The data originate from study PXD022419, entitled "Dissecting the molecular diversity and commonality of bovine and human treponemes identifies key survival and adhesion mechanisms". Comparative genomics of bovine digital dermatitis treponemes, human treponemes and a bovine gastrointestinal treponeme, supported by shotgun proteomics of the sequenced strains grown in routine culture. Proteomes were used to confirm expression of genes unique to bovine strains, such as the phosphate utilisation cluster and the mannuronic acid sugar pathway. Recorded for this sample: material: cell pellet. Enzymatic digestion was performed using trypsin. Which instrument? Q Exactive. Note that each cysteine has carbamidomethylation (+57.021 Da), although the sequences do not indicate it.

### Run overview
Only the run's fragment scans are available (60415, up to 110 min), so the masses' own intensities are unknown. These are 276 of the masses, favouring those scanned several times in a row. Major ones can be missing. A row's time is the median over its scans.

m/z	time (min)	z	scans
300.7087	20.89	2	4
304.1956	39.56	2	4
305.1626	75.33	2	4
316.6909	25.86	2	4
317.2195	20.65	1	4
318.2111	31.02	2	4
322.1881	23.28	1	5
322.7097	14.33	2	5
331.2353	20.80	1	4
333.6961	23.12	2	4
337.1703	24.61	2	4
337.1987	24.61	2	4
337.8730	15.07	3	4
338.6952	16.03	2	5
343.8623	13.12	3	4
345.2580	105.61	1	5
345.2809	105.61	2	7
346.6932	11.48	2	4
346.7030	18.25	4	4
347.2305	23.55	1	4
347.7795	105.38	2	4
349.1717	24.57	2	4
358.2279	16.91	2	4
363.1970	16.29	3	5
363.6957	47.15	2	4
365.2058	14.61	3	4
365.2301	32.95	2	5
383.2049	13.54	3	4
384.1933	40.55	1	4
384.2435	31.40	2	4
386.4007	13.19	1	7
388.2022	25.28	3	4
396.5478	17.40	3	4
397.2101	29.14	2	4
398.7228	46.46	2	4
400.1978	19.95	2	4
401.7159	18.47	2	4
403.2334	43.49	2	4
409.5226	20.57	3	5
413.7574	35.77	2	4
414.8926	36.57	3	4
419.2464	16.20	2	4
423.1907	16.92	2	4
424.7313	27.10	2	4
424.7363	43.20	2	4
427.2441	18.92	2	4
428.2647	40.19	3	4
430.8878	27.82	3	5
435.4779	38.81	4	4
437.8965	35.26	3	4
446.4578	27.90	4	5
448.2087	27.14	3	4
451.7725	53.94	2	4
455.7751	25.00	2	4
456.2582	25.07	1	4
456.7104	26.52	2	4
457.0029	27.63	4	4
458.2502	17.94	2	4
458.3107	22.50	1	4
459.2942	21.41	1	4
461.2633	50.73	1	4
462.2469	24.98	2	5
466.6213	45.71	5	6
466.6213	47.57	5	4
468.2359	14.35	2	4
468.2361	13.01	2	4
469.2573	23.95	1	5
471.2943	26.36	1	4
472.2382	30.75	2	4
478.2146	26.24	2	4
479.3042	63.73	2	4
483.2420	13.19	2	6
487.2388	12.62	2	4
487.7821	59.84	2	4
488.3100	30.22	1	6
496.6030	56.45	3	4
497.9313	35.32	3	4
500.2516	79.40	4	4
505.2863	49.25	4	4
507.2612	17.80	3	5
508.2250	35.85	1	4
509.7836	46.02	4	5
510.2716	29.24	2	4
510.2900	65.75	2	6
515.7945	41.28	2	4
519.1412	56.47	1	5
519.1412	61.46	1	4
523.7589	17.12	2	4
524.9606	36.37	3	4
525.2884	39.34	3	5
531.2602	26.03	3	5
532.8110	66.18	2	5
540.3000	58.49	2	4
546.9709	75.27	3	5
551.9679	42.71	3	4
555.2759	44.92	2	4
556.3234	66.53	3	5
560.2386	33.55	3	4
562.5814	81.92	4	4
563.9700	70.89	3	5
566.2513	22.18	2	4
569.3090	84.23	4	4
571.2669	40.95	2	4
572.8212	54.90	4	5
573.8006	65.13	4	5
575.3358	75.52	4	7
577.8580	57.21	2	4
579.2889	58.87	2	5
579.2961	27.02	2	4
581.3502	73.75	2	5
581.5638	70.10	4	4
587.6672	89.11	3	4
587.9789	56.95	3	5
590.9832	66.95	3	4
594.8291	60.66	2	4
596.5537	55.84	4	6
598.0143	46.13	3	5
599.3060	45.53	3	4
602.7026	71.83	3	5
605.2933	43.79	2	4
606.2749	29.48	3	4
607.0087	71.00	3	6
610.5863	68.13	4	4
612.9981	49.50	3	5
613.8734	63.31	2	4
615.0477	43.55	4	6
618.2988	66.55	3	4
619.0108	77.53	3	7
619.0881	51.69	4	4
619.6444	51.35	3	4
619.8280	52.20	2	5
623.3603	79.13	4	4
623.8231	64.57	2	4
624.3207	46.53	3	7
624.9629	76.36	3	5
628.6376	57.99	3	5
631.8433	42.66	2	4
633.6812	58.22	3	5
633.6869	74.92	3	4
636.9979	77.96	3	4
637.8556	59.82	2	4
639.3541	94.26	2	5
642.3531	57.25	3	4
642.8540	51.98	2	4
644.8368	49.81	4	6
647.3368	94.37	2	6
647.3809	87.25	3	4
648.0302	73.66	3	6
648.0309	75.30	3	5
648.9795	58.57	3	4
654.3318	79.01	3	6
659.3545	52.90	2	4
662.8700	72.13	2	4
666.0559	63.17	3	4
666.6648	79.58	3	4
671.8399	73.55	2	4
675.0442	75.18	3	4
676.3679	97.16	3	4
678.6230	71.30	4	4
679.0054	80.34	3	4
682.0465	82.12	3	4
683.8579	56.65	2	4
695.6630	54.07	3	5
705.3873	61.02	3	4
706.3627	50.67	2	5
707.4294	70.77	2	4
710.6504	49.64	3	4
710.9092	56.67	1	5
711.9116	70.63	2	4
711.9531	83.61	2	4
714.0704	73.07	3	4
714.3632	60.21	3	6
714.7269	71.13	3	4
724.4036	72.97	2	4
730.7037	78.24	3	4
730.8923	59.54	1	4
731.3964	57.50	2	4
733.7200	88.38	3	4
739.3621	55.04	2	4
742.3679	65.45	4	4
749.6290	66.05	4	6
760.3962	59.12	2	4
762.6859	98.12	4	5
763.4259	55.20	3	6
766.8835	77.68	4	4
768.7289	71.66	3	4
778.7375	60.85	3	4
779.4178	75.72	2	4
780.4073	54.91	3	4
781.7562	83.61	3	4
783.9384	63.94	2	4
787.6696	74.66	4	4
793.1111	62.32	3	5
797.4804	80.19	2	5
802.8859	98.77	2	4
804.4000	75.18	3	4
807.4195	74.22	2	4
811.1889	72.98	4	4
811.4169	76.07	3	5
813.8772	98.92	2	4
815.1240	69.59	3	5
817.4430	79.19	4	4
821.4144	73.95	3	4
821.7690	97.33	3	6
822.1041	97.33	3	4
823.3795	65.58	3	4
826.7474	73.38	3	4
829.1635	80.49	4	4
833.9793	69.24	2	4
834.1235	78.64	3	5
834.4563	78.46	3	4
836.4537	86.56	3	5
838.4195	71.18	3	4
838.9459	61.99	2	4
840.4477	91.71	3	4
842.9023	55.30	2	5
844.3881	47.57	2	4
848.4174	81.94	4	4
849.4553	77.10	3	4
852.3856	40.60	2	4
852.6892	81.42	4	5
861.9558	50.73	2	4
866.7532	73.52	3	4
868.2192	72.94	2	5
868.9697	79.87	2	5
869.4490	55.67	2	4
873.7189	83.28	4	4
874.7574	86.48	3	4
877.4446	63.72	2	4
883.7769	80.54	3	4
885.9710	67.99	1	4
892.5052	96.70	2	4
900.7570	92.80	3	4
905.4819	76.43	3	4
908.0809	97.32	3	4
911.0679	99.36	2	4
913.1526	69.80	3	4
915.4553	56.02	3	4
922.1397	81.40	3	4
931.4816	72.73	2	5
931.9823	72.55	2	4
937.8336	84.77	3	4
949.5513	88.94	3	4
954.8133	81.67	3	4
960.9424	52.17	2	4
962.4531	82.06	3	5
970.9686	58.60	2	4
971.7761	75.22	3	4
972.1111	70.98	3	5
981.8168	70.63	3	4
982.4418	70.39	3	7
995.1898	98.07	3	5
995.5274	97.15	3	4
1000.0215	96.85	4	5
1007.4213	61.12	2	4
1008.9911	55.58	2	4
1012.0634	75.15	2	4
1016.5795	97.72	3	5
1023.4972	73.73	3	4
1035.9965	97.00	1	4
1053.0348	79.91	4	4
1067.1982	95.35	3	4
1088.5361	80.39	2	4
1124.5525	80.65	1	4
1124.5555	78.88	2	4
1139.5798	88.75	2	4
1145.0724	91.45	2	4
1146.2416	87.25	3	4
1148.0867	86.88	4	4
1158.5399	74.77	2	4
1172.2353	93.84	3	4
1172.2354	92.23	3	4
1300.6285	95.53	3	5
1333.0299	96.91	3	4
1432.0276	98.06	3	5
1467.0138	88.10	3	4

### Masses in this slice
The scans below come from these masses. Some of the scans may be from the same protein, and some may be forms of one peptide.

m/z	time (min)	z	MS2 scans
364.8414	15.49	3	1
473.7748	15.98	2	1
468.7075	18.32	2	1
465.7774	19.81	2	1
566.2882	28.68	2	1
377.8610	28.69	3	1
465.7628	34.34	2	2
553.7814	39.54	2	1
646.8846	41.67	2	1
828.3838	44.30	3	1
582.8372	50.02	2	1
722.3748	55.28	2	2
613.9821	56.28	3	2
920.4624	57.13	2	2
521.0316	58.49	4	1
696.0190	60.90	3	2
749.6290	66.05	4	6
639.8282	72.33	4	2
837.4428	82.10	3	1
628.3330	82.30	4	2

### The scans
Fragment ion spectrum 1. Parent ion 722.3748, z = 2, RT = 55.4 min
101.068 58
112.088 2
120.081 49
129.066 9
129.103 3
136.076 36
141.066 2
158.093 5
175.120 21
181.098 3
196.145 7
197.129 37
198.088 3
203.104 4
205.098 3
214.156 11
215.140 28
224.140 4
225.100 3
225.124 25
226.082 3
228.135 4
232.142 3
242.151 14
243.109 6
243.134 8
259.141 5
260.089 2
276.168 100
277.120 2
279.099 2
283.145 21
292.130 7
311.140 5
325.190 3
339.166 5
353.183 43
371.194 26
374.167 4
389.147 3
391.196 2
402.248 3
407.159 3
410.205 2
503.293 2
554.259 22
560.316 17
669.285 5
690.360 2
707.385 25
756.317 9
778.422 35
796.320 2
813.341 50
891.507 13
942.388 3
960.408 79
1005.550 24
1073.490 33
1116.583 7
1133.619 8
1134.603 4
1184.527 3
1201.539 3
Peptide: FYQNLAFGTGGLR
Estimated confidence: 99%
Assigned peaks: imm R-NH3 (112.088), imm F (120.081), imm Y (136.076), y(1)-NH3+ (158.093), y(1)+ (175.120), GGL internal (228.135), a(2)+ (283.145), b(2)+ (311.140), y(4)+ (402.248), y(5)+ (503.293), y(6)+ (560.316), y(7)-NH3+ (690.360), y(7)+ (707.385), y(8)+ (778.422), y(9)+ (891.507), y(10)+ (1005.550), y(11)-NH3+ (1116.583), y(11)+ (1133.619)
Apparently also in the isolation window: ELQIFGSDYDTR, 2+, precursor 722.34. Ions: b(2)+ (243.134), y(2)+ (276.168), b(3)+ (371.194), y(3)+ (391.196), y(4)+ (554.259), y(5)+ (669.285), y(6)+ (756.317), y(7)+ (813.341), y(8)+ (960.408), y(9)+ (1073.490)

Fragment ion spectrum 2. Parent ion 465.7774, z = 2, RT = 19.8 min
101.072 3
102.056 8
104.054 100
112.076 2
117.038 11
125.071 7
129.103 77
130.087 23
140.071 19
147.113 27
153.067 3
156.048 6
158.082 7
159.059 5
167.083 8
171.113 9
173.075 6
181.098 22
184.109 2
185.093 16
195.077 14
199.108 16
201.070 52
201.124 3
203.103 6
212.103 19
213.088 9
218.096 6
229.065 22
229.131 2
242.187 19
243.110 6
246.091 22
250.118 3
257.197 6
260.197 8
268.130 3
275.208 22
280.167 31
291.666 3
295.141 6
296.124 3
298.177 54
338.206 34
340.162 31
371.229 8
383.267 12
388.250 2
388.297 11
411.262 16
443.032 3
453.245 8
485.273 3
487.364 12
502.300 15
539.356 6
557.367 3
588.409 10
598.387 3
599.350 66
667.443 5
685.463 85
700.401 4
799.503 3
Peptide: MNPTVIKK
Estimated confidence: 99%
Assigned peaks: imm M (104.054), y(1)-H2O+ (129.103), y(1)-NH3+ (130.087), y(1)+ (147.113), a(2)+ (218.096), b(2)-NH3+ (229.065), b(2)+ (246.091), y(2)-H2O+ (257.197), y(2)+ (275.208), PTV-H2O internal (280.167), PTV internal (298.177), y(3)+ (388.297), PTVI internal (411.262), y(4)+ (487.364), PTVIK internal (539.356), y(5)+ (588.409), y(6)+ (685.463), y(7)+ (799.503)

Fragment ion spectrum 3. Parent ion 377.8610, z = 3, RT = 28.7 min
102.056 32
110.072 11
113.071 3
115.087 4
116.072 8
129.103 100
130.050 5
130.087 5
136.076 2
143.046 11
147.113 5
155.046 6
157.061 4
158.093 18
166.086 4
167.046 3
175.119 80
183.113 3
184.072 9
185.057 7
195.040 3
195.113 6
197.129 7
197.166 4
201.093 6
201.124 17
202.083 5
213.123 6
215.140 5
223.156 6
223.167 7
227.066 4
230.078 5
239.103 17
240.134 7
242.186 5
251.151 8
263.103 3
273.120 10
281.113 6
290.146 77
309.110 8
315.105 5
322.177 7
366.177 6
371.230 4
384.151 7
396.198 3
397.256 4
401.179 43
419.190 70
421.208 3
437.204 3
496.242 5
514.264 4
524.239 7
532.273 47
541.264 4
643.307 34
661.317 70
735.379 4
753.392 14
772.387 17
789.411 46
Peptide: NDLKELEDR
Estimated confidence: 99%
Assigned peaks: imm E (102.056), y(1)-NH3+ (158.093), y(1)+ (175.119), y(3)-H2O++ (201.093), a(2)+ (202.083), b(2)+ (230.078), LK internal (242.186), y(2)-NH3+ (273.120), y(2)+ (290.146), LKE internal (371.230), y(3)-H2O+ (401.179), y(3)+ (419.190), y(4)-H2O+ (514.264), y(4)+ (532.273), y(5)-H2O+ (643.307), y(5)+ (661.317), y(6)-NH3+ (772.387), y(6)+ (789.411)

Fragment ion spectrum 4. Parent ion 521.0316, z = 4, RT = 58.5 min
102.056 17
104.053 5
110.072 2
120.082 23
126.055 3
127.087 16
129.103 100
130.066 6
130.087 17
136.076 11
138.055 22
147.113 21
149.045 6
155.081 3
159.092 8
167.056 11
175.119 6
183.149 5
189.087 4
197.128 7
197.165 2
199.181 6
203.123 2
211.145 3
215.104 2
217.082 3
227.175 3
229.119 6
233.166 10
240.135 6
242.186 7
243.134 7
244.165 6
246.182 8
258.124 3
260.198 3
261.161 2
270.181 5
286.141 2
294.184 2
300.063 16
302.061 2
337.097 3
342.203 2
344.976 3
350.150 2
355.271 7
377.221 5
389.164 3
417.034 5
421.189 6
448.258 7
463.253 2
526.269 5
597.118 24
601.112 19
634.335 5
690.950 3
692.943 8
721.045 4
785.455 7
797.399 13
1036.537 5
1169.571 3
Peptide: LKIIDSEIDEKYWAMVK
Estimated confidence: 99%
Assigned peaks: imm E (102.056), imm M (104.053), y(1)-H2O+ (129.103), y(1)-NH3+ (130.087), imm Y (136.076), y(1)+ (147.113), imm W (159.092), b(2)+ (242.186), y(2)+ (246.182), IID internal (342.203), b(3)+ (355.271), y(3)+ (377.221), WAM internal (389.164), YWA internal (421.189), y(4)+ (448.258), y(7)++ (463.253), y(5)+ (634.335), y(6)+ (797.399), y(8)-H2O+ (1036.537), y(9)+ (1169.571)

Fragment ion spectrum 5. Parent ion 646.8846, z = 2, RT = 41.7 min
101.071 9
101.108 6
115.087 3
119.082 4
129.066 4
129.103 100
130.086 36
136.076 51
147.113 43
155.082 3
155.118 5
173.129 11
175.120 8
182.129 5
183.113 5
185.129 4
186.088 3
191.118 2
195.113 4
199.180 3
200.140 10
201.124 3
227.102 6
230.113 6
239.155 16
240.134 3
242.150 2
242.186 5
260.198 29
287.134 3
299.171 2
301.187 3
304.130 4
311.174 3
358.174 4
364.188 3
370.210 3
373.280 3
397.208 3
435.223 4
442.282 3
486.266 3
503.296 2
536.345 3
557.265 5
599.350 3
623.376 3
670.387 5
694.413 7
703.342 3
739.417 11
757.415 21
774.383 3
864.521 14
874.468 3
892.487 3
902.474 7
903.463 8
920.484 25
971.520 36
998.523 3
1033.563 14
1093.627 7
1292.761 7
Peptide: KATQGLASYIIK
Estimated confidence: 99%
Assigned peaks: imm Q (101.071), a(1)+ (101.108), y(1)-H2O+ (129.103), y(1)-NH3+ (130.086), imm Y (136.076), y(1)+ (147.113), b(2)-H2O+ (182.129), b(2)-NH3+ (183.113), LA internal (185.129), QG internal (186.088), b(2)+ (200.140), TQ internal (230.113), GLA internal (242.150), y(2)-H2O+ (242.186), y(2)+ (260.198), TQG internal (287.134), QGL internal (299.171), b(3)+ (301.187), ATQG internal (358.174), SYI internal (364.188), b(8)-H2O++ (370.210), y(3)+ (373.280), LASY internal (435.223), b(5)+ (486.266), y(4)+ (536.345), b(6)+ (599.350), y(5)+ (623.376), b(7)+ (670.387), y(6)+ (694.413), b(8)-H2O+ (739.417), b(8)+ (757.415), y(8)+ (864.521), a(9)+ (892.487), b(9)-H2O+ (902.474), b(9)-NH3+ (903.463), b(9)+ (920.484), b(10)+ (1033.563), y(10)+ (1093.627), prec+ (1292.761)

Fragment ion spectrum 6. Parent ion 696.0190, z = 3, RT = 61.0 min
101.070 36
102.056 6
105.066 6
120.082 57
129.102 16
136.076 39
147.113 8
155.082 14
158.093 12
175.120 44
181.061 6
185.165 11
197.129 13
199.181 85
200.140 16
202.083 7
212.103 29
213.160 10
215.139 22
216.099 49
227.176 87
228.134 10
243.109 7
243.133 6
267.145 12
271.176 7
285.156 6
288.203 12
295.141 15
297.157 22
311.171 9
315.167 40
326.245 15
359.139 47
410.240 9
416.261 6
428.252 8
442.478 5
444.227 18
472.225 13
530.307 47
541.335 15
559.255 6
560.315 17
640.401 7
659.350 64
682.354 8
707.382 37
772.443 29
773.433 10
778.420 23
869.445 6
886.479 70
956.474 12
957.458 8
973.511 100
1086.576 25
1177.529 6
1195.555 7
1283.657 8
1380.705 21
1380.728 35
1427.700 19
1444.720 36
Relative to scan 1, this peptide measures about 642.30 Da heavier. Recurring here: scan 1's y(1)+, y(6)+, y(7)+ and y(8)+.
Peptide: ELEDRFYQNLAFGTGGLR
Estimated confidence: 90%
Assigned peaks: imm Q (101.070), a(1)+ (102.056), imm F (120.082), imm Y (136.076), y(1)-NH3+ (158.093), y(1)+ (175.120), a(2)+ (215.139), GTG internal (216.099), GGL internal (228.134), b(2)+ (243.133), y(2)-NH3+ (271.176), y(2)+ (288.203), y(6)+ (560.315), y(7)+ (707.382), y(8)+ (778.420), b(17)++ (956.474), b(9)-H2O+ (1177.529), b(9)+ (1195.555)
Apparently also in the isolation window: ILVSQVPGGM[Oxidation]LSNLENQLR, 3+, precursor 695.38. Ions: b(2)+ (227.176), b(3)+ (326.245), y(3)+ (416.261), y(4)+ (530.307), b(5)+ (541.335), b(6)+ (640.401), y(5)+ (659.350), y(7)+ (886.479), y(8)+ (973.511), y(13)+ (1444.720)

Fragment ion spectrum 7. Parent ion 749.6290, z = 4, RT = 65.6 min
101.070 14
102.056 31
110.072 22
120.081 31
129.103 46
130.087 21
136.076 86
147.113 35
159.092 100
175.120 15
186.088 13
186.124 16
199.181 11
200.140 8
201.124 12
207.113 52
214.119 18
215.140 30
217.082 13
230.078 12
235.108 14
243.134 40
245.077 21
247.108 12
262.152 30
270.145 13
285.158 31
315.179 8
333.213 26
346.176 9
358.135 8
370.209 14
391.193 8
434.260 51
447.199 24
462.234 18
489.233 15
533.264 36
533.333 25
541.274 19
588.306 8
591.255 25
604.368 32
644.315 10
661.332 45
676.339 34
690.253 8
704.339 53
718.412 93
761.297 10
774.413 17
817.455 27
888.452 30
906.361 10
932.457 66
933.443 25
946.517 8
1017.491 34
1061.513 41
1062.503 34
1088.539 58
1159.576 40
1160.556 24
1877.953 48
Peptide: AYWNDGAQVIPPHDSGIIDEVNAVTSVK
Estimated confidence: 90%
Assigned peaks: imm Q (101.070), imm E (102.056), imm H (110.072), y(1)-H2O+ (129.103), y(1)-NH3+ (130.087), imm Y (136.076), y(1)+ (147.113), imm W (159.092), a(2)+ (207.113), b(2)+ (235.108), VNA internal (285.158), y(3)+ (333.213), NDGA internal (358.135), y(4)+ (434.260), PPHD internal (447.199), y(5)+ (533.333), PPHDSG internal (591.255), y(6)+ (604.368), b(6)-NH3+ (690.253), y(7)+ (718.412), b(7)-NH3+ (761.297), b(8)+ (906.361), y(9)+ (946.517), y(18)+ (1877.953)
Apparently also in the isolation window: LEYTVIGVNVAAENLQAAESR, 3+, precursor 749.73. Ions: y(1)+ (175.120), b(2)+ (243.134), y(2)+ (262.152), y(3)+ (391.193), y(4)+ (462.234), y(5)+ (533.264), y(6)+ (661.332), y(7)+ (774.413), y(8)+ (888.452), y(9)+ (1017.491), y(10)+ (1088.539), y(11)+ (1159.576)

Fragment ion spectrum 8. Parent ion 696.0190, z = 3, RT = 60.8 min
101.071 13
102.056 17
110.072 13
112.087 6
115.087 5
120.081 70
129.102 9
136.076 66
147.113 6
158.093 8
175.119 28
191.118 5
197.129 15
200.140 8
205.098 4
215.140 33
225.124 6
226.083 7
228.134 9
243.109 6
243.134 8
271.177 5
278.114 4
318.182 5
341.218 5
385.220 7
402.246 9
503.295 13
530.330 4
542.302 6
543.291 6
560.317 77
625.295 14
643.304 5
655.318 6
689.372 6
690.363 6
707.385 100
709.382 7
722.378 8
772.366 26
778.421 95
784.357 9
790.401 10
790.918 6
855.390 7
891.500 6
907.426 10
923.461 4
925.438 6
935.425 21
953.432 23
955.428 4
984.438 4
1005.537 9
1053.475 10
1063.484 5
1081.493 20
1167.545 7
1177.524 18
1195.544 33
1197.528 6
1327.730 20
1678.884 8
The same precursor as scan 6 and at about the same time. The peaks in common include that scan's b(2)+, b(9)+, y(1)+, y(6)+, y(7)+ and y(8)+.
Peptide: ELEDRFYQNLAFGTGGLR
Estimated confidence: 99%
Assigned peaks: imm Q (101.071), a(1)+ (102.056), imm R-NH3 (112.087), imm F (120.081), imm Y (136.076), y(1)-NH3+ (158.093), y(1)+ (175.119), NL-CO internal (200.140), FG internal (205.098), a(2)+ (215.140), b(2)-H2O+ (225.124), NL internal (228.134), QN internal (243.109), b(2)+ (243.134), y(2)-NH3+ (271.177), y(4)-NH3+ (385.220), y(4)+ (402.246), y(5)+ (503.295), y(6)-H2O+ (542.302), y(6)-NH3+ (543.291), y(6)+ (560.317), b(5)-H2O+ (625.295), b(5)+ (643.304), y(7)-H2O+ (689.372), y(7)-NH3+ (690.363), y(7)+ (707.385), y(13)++ (722.378), b(6)-H2O+ (772.366), y(8)+ (778.421), y(9)+ (891.500), a(7)+ (925.438), b(7)-H2O+ (935.425), b(7)+ (953.432), y(10)+ (1005.537), b(8)-H2O+ (1063.484), b(8)+ (1081.493), a(9)+ (1167.545), b(9)-H2O+ (1177.524), b(9)+ (1195.544)

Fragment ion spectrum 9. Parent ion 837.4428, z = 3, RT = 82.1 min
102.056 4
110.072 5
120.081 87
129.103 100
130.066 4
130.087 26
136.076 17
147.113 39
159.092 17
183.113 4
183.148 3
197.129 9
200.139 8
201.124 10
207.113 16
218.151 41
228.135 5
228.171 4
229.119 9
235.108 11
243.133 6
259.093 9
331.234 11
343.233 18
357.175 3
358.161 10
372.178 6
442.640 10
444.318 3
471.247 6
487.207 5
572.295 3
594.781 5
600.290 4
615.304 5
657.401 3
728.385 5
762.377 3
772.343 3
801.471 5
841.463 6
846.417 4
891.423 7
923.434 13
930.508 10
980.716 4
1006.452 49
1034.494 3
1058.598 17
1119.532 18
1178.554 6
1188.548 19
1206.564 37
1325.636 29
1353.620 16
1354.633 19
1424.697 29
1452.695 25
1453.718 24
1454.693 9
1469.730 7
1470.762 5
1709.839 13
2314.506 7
Peptide: AYLREEEDLSFVKEVEELIAK
Estimated confidence: 99%
Assigned peaks: imm E (102.056), imm F (120.081), y(1)-H2O+ (129.103), y(1)-NH3+ (130.087), imm Y (136.076), y(1)+ (147.113), y(2)-H2O+ (200.139), y(2)-NH3+ (201.124), a(2)+ (207.113), y(2)+ (218.151), VK internal (228.171), DL internal (229.119), b(2)+ (235.108), EL internal (243.133), EE internal (259.093), y(3)+ (331.234), EDL internal (358.161), EEL internal (372.178), y(4)+ (444.318), VEEL internal (471.247), EEDL internal (487.207), b(10)-H2O++ (594.781), b(6)+ (762.377), y(7)+ (801.471), b(14)-H2O++ (846.417), b(7)+ (891.423), y(8)+ (930.508), b(8)+ (1006.452), y(9)+ (1058.598), b(9)+ (1119.532), b(10)-H2O+ (1188.548), b(10)+ (1206.564), a(11)+ (1325.636), b(11)+ (1353.620), b(11)+ isotope (1354.633), a(12)+ (1424.697), b(12)+ (1452.695), b(14)+ (1709.839)

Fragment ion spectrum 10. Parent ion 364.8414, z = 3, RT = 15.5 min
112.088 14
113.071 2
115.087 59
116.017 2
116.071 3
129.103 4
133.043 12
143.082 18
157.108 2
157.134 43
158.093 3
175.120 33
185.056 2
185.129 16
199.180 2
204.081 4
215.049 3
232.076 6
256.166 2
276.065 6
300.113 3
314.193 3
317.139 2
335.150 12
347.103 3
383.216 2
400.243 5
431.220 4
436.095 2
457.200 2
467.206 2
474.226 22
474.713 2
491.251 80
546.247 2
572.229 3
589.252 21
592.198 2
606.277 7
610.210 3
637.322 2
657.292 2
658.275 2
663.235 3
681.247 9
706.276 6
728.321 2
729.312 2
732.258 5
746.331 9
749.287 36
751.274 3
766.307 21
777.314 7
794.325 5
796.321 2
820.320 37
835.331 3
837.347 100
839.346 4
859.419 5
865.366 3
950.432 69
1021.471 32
Peptide: AAIACDCRR
Estimated confidence: 99%
Assigned peaks: imm R-NH3 (112.088), a(2)+ (115.087), imm C(cam) (133.043), b(2)+ (143.082), y(1)-H2O+ (157.108), AI-CO internal (157.134), y(1)-NH3+ (158.093), y(1)+ (175.120), AI internal (185.129), AC-CO internal (204.081), AC internal (232.076), b(3)+ (256.166), CD internal (276.065), y(2)-NH3+ (314.193), CR internal (317.139), ACD internal (347.103), CDC internal (436.095), y(7)-NH3++ (467.206), y(3)-NH3+ (474.226), y(3)+ (491.251), y(4)-NH3+ (589.252), CDCR internal (592.198), y(4)+ (606.277), y(5)-NH3+ (749.287), y(5)+ (766.307), y(6)-NH3+ (820.320), y(6)+ (837.347), y(7)+ (950.432), y(8)+ (1021.471)

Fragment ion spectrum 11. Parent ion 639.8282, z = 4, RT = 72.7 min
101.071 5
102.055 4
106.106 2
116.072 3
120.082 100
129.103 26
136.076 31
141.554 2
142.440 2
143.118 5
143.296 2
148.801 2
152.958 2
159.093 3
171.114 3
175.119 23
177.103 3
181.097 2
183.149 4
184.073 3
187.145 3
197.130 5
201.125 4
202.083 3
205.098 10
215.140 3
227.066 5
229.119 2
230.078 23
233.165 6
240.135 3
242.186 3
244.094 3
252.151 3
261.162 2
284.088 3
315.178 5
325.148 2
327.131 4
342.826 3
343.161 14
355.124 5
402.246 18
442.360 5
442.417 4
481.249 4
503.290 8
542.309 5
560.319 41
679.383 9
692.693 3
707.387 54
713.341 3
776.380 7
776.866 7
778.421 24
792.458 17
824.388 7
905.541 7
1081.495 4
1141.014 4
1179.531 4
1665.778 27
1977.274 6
Relative to scan 6, the neutral mass is about 470.25 Da heavier. The peaks in common include scan 6's y(1)+, y(6)+, y(7)+ and y(8)+. Moved by the same mass: scan 6's b(9)+ to 1665.778 (b(13)+ here).
Peptide: NDLKELEDRFYQNLAFGTGGLR
Estimated confidence: 90%
Assigned peaks: imm Q (101.071), imm E (102.055), imm F (120.082), imm Y (136.076), GL-CO internal (143.118), GL internal (171.114), y(1)+ (175.119), FG-CO internal (177.103), DL-CO internal (201.125), a(2)+ (202.083), FG internal (205.098), DL internal (229.119), b(2)+ (230.078), LK internal (242.186), y(5)++ (252.151), b(3)-H2O+ (325.148), b(3)+ (343.161), y(4)+ (402.246), y(5)+ (503.290), y(6)-H2O+ (542.309), y(6)+ (560.319), y(7)+ (707.387), b(12)++ (776.380), y(8)+ (778.421), b(13)-H2O++ (824.388), b(13)+ (1665.778)

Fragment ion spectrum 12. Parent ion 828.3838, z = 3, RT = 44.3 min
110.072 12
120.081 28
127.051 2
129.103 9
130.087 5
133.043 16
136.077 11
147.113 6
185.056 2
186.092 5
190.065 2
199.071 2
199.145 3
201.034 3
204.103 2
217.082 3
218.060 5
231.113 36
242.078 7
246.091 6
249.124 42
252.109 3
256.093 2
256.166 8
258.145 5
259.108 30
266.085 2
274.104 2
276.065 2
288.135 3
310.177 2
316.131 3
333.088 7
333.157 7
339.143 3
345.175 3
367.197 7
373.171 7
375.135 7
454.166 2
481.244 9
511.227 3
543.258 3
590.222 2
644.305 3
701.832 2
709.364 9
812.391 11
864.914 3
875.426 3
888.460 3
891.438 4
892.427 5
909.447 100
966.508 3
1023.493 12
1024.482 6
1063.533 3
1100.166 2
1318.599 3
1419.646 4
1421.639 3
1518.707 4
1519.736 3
Peptide: EFGCDTGVVVTASHNPPAYNGYK
Estimated confidence: 99%
Assigned peaks: imm H (110.072), imm F (120.081), y(1)-H2O+ (129.103), y(1)-NH3+ (130.087), imm C(cam) (133.043), imm Y (136.077), y(1)+ (147.113), GC-CO internal (190.065), DT-H2O internal (199.071), VV internal (199.145), DT internal (217.082), GC internal (218.060), a(2)+ (249.124), HN internal (252.109), DTG-H2O internal (256.093), GVV internal (256.166), TGV internal (258.145), b(2)-H2O+ (259.108), DTG internal (274.104), CD internal (276.065), y(2)+ (310.177), b(3)-H2O+ (316.131), GCD internal (333.088), SHN internal (339.143), y(3)+ (367.197), DTGV internal (373.171), y(4)+ (481.244), PPAYN internal (543.258), y(5)+ (644.305), y(13)-NH3++ (701.832), y(7)+ (812.391), y(8)-NH3+ (892.427), y(8)+ (909.447), y(9)+ (1023.493), y(12)+ (1318.599), y(13)+ (1419.646), y(14)+ (1518.707)

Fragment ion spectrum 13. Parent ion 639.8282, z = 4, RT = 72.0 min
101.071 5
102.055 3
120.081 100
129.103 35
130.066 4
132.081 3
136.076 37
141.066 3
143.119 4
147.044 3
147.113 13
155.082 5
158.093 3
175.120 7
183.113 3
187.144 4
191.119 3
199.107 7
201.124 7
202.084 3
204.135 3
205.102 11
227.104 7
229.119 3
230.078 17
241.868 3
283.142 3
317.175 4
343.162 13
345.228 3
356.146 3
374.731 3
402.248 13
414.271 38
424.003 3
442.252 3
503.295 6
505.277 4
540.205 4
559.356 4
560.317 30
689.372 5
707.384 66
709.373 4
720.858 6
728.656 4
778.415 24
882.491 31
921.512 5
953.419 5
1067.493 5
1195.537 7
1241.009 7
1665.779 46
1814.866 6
Same precursor as scan 11. The peaks in common include that scan's b(3)+, b(13)+, y(1)+, y(4)+, y(5)+, y(6)+, y(7)+ and y(8)+.
Peptide: NDLKELEDRFYQNLAFGTGGLR
Estimated confidence: 90%
Assigned peaks: imm Q (101.071), imm E (102.055), imm F (120.081), imm Y (136.076), y(1)-NH3+ (158.093), y(1)+ (175.120), DL-CO internal (201.124), a(2)+ (202.084), DL internal (229.119), b(2)+ (230.078), b(3)+ (343.162), y(3)+ (345.228), y(4)+ (402.248), y(5)+ (503.295), y(6)+ (560.317), y(7)-H2O+ (689.372), y(7)+ (707.384), y(8)+ (778.415), b(13)+ (1665.779)

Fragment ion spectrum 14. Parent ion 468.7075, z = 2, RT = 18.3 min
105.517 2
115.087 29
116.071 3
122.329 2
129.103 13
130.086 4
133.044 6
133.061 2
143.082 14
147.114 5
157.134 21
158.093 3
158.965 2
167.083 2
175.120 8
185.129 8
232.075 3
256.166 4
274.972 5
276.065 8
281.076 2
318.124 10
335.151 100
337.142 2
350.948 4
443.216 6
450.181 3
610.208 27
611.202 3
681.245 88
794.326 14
Against scan 10, the neutral mass is about 156.10 Da lighter. Recurring here: scan 10's b(2)+, b(3)+ and y(1)+. Shifted by that mass: scan 10's y(3)+ to 335.151 (y(2)+ here), y(4)+ to 450.181 (y(3)+ here), y(5)+ to 610.208 (y(4)+ here), y(6)+ to 681.245 (y(5)+ here), y(7)+ to 794.326 (y(6)+ here).
Peptide: AAIACDCR
Estimated confidence: 99%
Assigned peaks: a(2)+ (115.087), imm C(cam) (133.044), b(2)+ (143.082), AI-CO internal (157.134), y(1)-NH3+ (158.093), y(1)+ (175.120), AI internal (185.129), AC internal (232.075), b(3)+ (256.166), CD internal (276.065), y(2)-NH3+ (318.124), y(2)+ (335.151), y(3)+ (450.181), y(4)+ (610.208), y(5)+ (681.245), y(6)+ (794.326)

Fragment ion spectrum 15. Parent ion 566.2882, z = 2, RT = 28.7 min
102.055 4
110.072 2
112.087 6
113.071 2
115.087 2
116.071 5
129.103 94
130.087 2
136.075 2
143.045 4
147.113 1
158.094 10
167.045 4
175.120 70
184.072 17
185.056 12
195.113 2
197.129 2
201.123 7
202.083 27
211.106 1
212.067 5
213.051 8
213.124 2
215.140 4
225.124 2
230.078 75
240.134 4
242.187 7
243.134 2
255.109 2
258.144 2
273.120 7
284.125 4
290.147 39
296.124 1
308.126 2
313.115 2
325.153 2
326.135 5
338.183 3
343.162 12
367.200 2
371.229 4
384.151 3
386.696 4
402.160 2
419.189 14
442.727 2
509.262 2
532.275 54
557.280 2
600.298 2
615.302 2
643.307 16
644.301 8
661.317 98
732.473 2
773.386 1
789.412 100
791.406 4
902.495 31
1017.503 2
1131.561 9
The same neutral mass as scan 3, in a different charge state and at about the same time. The peaks in common include scan 3's b(2)+, y(1)+, y(2)+, y(3)+, y(4)+, y(5)+ and y(6)+.
Peptide: NDLKELEDR
Estimated confidence: 99%
Assigned peaks: imm E (102.055), imm R-NH3 (112.087), y(1)-NH3+ (158.094), y(1)+ (175.120), a(2)+ (202.083), b(2)-H2O+ (212.067), b(2)-NH3+ (213.051), EL-CO internal (215.140), EL-H2O internal (225.124), b(2)+ (230.078), KE-H2O internal (240.134), LK internal (242.187), EL internal (243.134), KE internal (258.144), y(2)-NH3+ (273.120), y(2)+ (290.147), b(3)-H2O+ (325.153), b(3)-NH3+ (326.135), b(3)+ (343.162), LKE internal (371.229), y(6)-NH3++ (386.696), y(3)-NH3+ (402.160), y(3)+ (419.189), y(8)++ (509.262), y(4)+ (532.275), prec-H2O++ (557.280), b(5)+ (600.298), y(5)-H2O+ (643.307), y(5)+ (661.317), y(6)+ (789.412), y(7)+ (902.495), prec+ (1131.561)

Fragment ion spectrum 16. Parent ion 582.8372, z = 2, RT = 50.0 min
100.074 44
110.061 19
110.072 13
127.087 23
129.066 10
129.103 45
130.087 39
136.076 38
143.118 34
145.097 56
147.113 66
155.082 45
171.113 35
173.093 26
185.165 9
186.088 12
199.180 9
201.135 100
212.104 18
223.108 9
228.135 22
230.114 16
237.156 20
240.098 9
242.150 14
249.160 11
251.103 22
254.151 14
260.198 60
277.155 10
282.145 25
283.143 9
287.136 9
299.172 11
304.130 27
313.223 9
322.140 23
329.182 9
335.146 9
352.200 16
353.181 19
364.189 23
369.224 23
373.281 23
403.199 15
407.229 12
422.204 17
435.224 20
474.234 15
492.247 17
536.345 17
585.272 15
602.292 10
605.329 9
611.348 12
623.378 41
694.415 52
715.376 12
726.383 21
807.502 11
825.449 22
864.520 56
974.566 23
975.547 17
Compared with scan 5, the neutral mass is about 128.09 Da lighter. Recurring here: that scan's y(1)+, y(2)+, y(3)+, y(4)+, y(5)+, y(6)+ and y(8)+. Moved by the same mass: scan 5's b(3)+ to 173.093 (b(2)+ here).
Peptide: ATQGLASYIIK
Estimated confidence: 99%
Assigned peaks: y(1)-H2O+ (129.103), y(1)-NH3+ (130.087), imm Y (136.076), a(2)+ (145.097), y(1)+ (147.113), b(2)-H2O+ (155.082), b(2)+ (173.093), GLA internal (242.150), y(2)+ (260.198), b(3)-H2O+ (283.143), TQG internal (287.136), QGL internal (299.172), ASY-H2O internal (304.130), ASY internal (322.140), GLAS internal (329.182), SYI internal (364.189), y(3)+ (373.281), LASY internal (435.224), y(4)+ (536.345), y(5)+ (623.378), y(6)+ (694.415), y(7)+ (807.502), y(8)+ (864.520), y(9)-H2O+ (974.566), y(9)-NH3+ (975.547)

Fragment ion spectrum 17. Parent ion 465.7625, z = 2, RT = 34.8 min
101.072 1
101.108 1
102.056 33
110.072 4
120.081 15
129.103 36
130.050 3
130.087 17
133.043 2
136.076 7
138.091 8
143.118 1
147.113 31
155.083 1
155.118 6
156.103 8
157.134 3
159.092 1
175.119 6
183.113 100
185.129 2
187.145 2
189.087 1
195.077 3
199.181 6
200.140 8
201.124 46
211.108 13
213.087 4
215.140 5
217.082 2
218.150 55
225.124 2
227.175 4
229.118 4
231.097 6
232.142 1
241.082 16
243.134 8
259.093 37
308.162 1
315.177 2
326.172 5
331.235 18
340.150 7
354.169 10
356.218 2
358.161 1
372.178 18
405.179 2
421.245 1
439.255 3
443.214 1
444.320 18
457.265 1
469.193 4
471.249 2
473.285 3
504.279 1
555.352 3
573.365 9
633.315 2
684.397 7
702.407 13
Relative to scan 9, the neutral mass is about 1579.80 Da lighter. The peaks in common include scan 9's y(1)+, y(2)+, y(3)+ and y(4)+.
Peptide: EVEELIAK
Estimated confidence: 99%
Assigned peaks: imm K (101.108), a(1)+ (102.056), y(1)-H2O+ (129.103), y(1)-NH3+ (130.087), y(1)+ (147.113), IA-CO internal (157.134), IA internal (185.129), LI-CO internal (199.181), y(2)-H2O+ (200.140), a(2)+ (201.124), b(2)-H2O+ (211.108), EL-CO internal (215.140), y(2)+ (218.150), EL-H2O internal (225.124), LI internal (227.175), b(2)+ (229.118), EE-CO internal (231.097), EE-H2O internal (241.082), EL internal (243.134), EE internal (259.093), y(3)+ (331.235), b(3)-H2O+ (340.150), EEL-H2O internal (354.169), ELI internal (356.218), b(3)+ (358.161), EEL internal (372.178), y(4)+ (444.320), b(4)-H2O+ (469.193), VEEL internal (471.249), y(5)-H2O+ (555.352), y(5)+ (573.365), y(6)-H2O+ (684.397), y(6)+ (702.407)

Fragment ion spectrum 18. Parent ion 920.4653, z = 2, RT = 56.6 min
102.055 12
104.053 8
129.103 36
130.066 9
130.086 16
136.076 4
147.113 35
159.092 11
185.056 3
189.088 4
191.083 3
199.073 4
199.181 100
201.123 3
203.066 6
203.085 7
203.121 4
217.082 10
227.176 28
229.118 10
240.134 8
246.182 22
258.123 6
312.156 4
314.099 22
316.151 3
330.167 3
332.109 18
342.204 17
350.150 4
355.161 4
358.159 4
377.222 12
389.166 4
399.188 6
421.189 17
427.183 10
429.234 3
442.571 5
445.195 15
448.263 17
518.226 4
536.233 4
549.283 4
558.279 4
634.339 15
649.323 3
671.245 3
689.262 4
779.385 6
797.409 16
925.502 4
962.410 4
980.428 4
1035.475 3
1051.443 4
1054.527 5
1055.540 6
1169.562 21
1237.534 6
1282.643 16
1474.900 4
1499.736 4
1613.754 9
Against scan 4, this peptide measures about 241.18 Da lighter. Shared peaks include that scan's y(1)+, y(2)+, y(3)+, y(4)+, y(5)+, y(6)+ and y(9)+.
Peptide: IIDSEIDEKYWAMVK
Estimated confidence: 99%
Assigned peaks: imm E (102.055), imm M (104.053), y(1)-H2O+ (129.103), y(1)-NH3+ (130.086), imm Y (136.076), y(1)+ (147.113), imm W (159.092), DS-H2O internal (185.056), SE-CO internal (189.088), SE-H2O internal (199.073), a(2)+ (199.181), ID-CO internal (201.123), DS internal (203.066), AM internal (203.085), SE internal (217.082), b(2)+ (227.176), ID internal (229.118), y(2)+ (246.182), WA internal (258.123), SEI-H2O internal (312.156), DSE-H2O internal (314.099), IDS internal (316.151), SEI internal (330.167), DSE internal (332.109), b(3)+ (342.204), YW internal (350.150), EID internal (358.159), y(3)+ (377.222), WAM internal (389.166), YWA internal (421.189), b(4)+ (429.234), IDSE internal (445.195), y(4)+ (448.263), DEKY internal (536.233), KYWA internal (549.283), b(5)+ (558.279), y(5)+ (634.339), y(6)+ (797.409), y(7)+ (925.502), y(8)+ (1054.527), y(8)+ isotope (1055.540), y(9)+ (1169.562), y(10)+ (1282.643), y(13)+ (1613.754)

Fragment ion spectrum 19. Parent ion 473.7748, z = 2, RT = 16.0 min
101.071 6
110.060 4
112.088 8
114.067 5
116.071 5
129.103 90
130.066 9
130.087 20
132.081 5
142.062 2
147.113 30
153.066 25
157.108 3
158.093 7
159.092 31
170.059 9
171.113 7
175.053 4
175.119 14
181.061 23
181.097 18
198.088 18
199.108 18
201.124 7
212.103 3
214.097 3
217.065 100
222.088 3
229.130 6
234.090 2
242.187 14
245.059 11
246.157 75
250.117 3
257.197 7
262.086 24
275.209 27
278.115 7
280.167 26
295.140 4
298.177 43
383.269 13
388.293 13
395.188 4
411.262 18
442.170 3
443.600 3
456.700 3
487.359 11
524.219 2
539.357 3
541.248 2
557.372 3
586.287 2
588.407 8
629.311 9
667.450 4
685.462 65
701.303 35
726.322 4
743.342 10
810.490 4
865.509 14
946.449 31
Compared with scan 2, the neutral mass is about 15.99 Da heavier. The peaks in common include scan 2's y(1)+, y(2)+, y(3)+, y(4)+, y(5)+ and y(6)+. Shifted by that mass: scan 2's b(2)+ to 262.086.
Peptide: M[Oxidation]NPTVIKK
Estimated confidence: 99%
Assigned peaks: y(1)-H2O+ (129.103), y(1)-NH3+ (130.087), y(1)+ (147.113), b(2)-CH4SO+ (198.088), a(2)+ (234.090), b(2)-NH3+ (245.059), y(2)-H2O+ (257.197), b(2)+ (262.086), y(2)+ (275.209), PTV-H2O internal (280.167), b(3)-CH4SO+ (295.140), PTV internal (298.177), y(3)+ (388.293), PTVI internal (411.262), y(4)+ (487.359), PTVIK internal (539.357), b(5)-H2O+ (541.248), y(5)+ (588.407), y(6)-H2O+ (667.450), y(6)+ (685.462)

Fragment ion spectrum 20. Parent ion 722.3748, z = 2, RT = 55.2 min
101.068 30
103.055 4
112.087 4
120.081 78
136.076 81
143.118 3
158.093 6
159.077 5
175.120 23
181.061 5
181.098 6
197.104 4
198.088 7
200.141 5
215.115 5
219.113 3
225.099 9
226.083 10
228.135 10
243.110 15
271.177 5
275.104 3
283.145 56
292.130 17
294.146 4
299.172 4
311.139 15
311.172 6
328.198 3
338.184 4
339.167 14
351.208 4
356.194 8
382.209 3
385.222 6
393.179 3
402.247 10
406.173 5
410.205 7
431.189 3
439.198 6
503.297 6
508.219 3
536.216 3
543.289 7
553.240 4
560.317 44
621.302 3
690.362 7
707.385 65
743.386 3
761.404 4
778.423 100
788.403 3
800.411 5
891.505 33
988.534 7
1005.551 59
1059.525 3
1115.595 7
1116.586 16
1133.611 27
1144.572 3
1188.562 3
The same precursor as scan 1 and at about the same time. Recurring here: scan 1's y(4)+, y(5)+, y(6)+, y(7)+, y(8)+, y(9)+, y(10)+ and y(11)+.
Peptide: FYQNLAFGTGGLR
Estimated confidence: 99%
Assigned peaks: imm R-NH3 (112.087), imm F (120.081), imm Y (136.076), y(1)-NH3+ (158.093), GT internal (159.077), y(1)+ (175.120), NL-CO internal (200.141), QN-CO internal (215.115), AF internal (219.113), NL internal (228.135), QN internal (243.110), y(2)-NH3+ (271.177), a(2)+ (283.145), YQ internal (292.130), NLA internal (299.172), b(2)+ (311.139), y(3)-NH3+ (328.198), QNL internal (356.194), y(4)-NH3+ (385.222), y(4)+ (402.247), YQN internal (406.173), b(3)+ (439.198), y(5)+ (503.297), b(4)-NH3+ (536.216), y(6)-NH3+ (543.289), b(4)+ (553.240), y(6)+ (560.317), y(7)-NH3+ (690.362), y(7)+ (707.385), y(8)+ (778.423), y(9)+ (891.505), y(10)+ (1005.551), y(11)-H2O+ (1115.595), y(11)-NH3+ (1116.586), y(11)+ (1133.611)

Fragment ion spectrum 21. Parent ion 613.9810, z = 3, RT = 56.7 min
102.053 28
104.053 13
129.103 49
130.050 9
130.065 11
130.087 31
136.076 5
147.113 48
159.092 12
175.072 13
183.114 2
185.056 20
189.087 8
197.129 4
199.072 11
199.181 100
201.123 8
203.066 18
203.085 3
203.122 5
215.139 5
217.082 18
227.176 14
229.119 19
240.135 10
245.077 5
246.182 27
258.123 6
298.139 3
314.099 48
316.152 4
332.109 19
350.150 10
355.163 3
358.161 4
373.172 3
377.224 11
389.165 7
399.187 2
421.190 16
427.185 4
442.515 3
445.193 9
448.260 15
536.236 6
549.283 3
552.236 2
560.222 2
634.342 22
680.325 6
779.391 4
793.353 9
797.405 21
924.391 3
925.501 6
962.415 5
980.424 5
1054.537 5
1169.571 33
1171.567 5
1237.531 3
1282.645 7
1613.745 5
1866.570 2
The same neutral mass as scan 18, at another charge and at about the same time. Shared peaks include scan 18's y(4)+, y(5)+, y(6)+, y(7)+, y(8)+, y(9)+, y(10)+ and y(13)+.
Peptide: IIDSEIDEKYWAMVK
Estimated confidence: 99%
Assigned peaks: imm M (104.053), y(1)-H2O+ (129.103), y(1)-NH3+ (130.087), imm Y (136.076), y(1)+ (147.113), imm W (159.092), DS-CO internal (175.072), DS-H2O internal (185.056), SE-CO internal (189.087), SE-H2O internal (199.072), a(2)+ (199.181), ID-CO internal (201.123), DS internal (203.066), AM internal (203.085), SE internal (217.082), b(2)+ (227.176), ID internal (229.119), DE internal (245.077), y(2)+ (246.182), WA internal (258.123), IDS-H2O internal (298.139), DSE-H2O internal (314.099), IDS internal (316.152), DSE internal (332.109), YW internal (350.150), DEK-H2O internal (355.163), EID internal (358.161), DEK internal (373.172), y(3)+ (377.224), WAM internal (389.165), YWA internal (421.190), IDSE internal (445.193), y(4)+ (448.260), DEKY internal (536.236), KYWA internal (549.283), y(5)+ (634.342), y(6)+ (797.405), y(7)+ (925.501), y(8)+ (1054.537), y(9)+ (1169.571), y(10)+ (1282.645), y(13)+ (1613.745)

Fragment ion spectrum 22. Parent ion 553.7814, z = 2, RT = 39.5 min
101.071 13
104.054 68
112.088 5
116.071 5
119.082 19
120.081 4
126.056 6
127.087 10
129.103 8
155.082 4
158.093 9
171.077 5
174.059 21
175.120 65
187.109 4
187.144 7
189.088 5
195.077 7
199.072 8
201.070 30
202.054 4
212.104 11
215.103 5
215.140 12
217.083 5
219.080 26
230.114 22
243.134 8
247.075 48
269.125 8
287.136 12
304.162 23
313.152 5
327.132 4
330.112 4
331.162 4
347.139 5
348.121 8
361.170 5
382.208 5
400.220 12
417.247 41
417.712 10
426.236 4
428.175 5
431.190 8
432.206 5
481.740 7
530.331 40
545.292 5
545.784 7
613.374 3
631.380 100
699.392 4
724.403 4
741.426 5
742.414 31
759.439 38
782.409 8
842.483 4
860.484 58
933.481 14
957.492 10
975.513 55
Peptide: MDTQTILER
Estimated confidence: 99%
Assigned peaks: imm Q (101.071), imm M (104.054), imm R-NH3 (112.088), y(1)-NH3+ (158.093), y(1)+ (175.120), TI-CO internal (187.144), DT-CO internal (189.088), DT-H2O internal (199.072), TQ-H2O internal (212.104), TI internal (215.140), DT internal (217.083), a(2)+ (219.080), TQ internal (230.114), LE internal (243.134), b(2)+ (247.075), y(2)-NH3+ (287.136), y(2)+ (304.162), TQT-H2O internal (313.152), b(3)-H2O+ (330.112), TQT internal (331.162), b(3)+ (348.121), y(3)-NH3+ (400.220), y(3)+ (417.247), y(4)+ (530.331), y(5)-H2O+ (613.374), y(5)+ (631.380), y(6)-H2O+ (741.426), y(6)-NH3+ (742.414), y(6)+ (759.439), y(7)-H2O+ (842.483), y(7)+ (860.484), y(8)+ (975.513)

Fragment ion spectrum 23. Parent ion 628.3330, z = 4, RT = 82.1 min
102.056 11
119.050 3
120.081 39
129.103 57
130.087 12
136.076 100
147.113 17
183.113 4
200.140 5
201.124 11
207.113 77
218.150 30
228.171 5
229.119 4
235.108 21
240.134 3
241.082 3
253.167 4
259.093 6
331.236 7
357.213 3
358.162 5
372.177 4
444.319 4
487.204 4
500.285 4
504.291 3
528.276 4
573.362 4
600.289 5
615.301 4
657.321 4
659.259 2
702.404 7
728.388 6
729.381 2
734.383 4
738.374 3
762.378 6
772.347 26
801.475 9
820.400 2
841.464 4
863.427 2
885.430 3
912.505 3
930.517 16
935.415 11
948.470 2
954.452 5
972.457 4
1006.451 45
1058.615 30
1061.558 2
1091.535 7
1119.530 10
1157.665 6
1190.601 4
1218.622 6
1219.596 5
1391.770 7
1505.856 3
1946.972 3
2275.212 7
The same neutral mass as scan 9, at another charge and at about the same time. Shared peaks include scan 9's b(9)+, y(1)+, y(2)+, y(3)+, y(4)+, y(7)+, y(8)+ and y(9)+.
Peptide: AYLREEEDLSFVKEVEELIAK
Estimated confidence: 99%
Assigned peaks: imm E (102.056), imm F (120.081), y(1)-H2O+ (129.103), y(1)-NH3+ (130.087), imm Y (136.076), y(1)+ (147.113), y(2)-H2O+ (200.140), y(2)-NH3+ (201.124), a(2)+ (207.113), y(2)+ (218.150), VK internal (228.171), DL internal (229.119), b(2)+ (235.108), EE-H2O internal (241.082), EE internal (259.093), y(3)+ (331.236), VKE internal (357.213), EDL internal (358.162), EEL internal (372.177), y(4)+ (444.319), EEDL internal (487.204), b(4)+ (504.291), LREE internal (528.276), y(5)+ (573.362), y(6)+ (702.404), a(6)+ (734.383), b(6)+ (762.378), y(7)+ (801.475), y(8)-H2O+ (912.505), y(8)+ (930.517), b(8)+ (1006.451), y(9)+ (1058.615), a(9)+ (1091.535), b(9)+ (1119.530), y(12)+ (1391.770)

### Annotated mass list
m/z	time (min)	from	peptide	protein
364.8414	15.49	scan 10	AAIACDCRR	pgcA
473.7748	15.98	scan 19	M[Oxidation]NPTVIKK	pgcA
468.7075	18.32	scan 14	AAIACDCR	pgcA
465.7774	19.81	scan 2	MNPTVIKK	pgcA
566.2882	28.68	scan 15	NDLKELEDR	pgcA
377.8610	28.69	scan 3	NDLKELEDR	pgcA
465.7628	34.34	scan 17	EVEELIAK	pgcA
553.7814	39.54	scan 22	MDTQTILER	pgcA
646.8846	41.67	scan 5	KATQGLASYIIK	pgcA
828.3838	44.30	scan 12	EFGCDTGVVVTASHNPPAYNGYK	pgcA
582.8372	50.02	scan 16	ATQGLASYIIK	pgcA
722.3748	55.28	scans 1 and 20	FYQNLAFGTGGLR	pgcA
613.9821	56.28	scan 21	IIDSEIDEKYWAMVK	pgcA
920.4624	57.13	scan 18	IIDSEIDEKYWAMVK	pgcA
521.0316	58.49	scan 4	LKIIDSEIDEKYWAMVK	pgcA
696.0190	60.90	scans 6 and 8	ELEDRFYQNLAFGTGGLR	pgcA
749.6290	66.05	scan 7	AYWNDGAQVIPPHDSGIIDEVNAVTSVK	pgcA
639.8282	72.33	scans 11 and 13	NDLKELEDRFYQNLAFGTGGLR	pgcA
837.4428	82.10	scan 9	AYLREEEDLSFVKEVEELIAK	pgcA
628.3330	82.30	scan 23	AYLREEEDLSFVKEVEELIAK	pgcA

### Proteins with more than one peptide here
- Scans 1, 2, 3, 4, 5, 6, 7, 8, 9, 10, 11, 12, 13, 14, 15, 16, 17, 18, 19, 20, 21, 22 and 23: 16 peptides of Phospho-sugar mutase (pgcA, A0A0B7H150, Treponema phagedenis). These scans cover residues 1-9, 12-54, 64-82, 95-103, 141-191 and 204-220 of its 585 residues.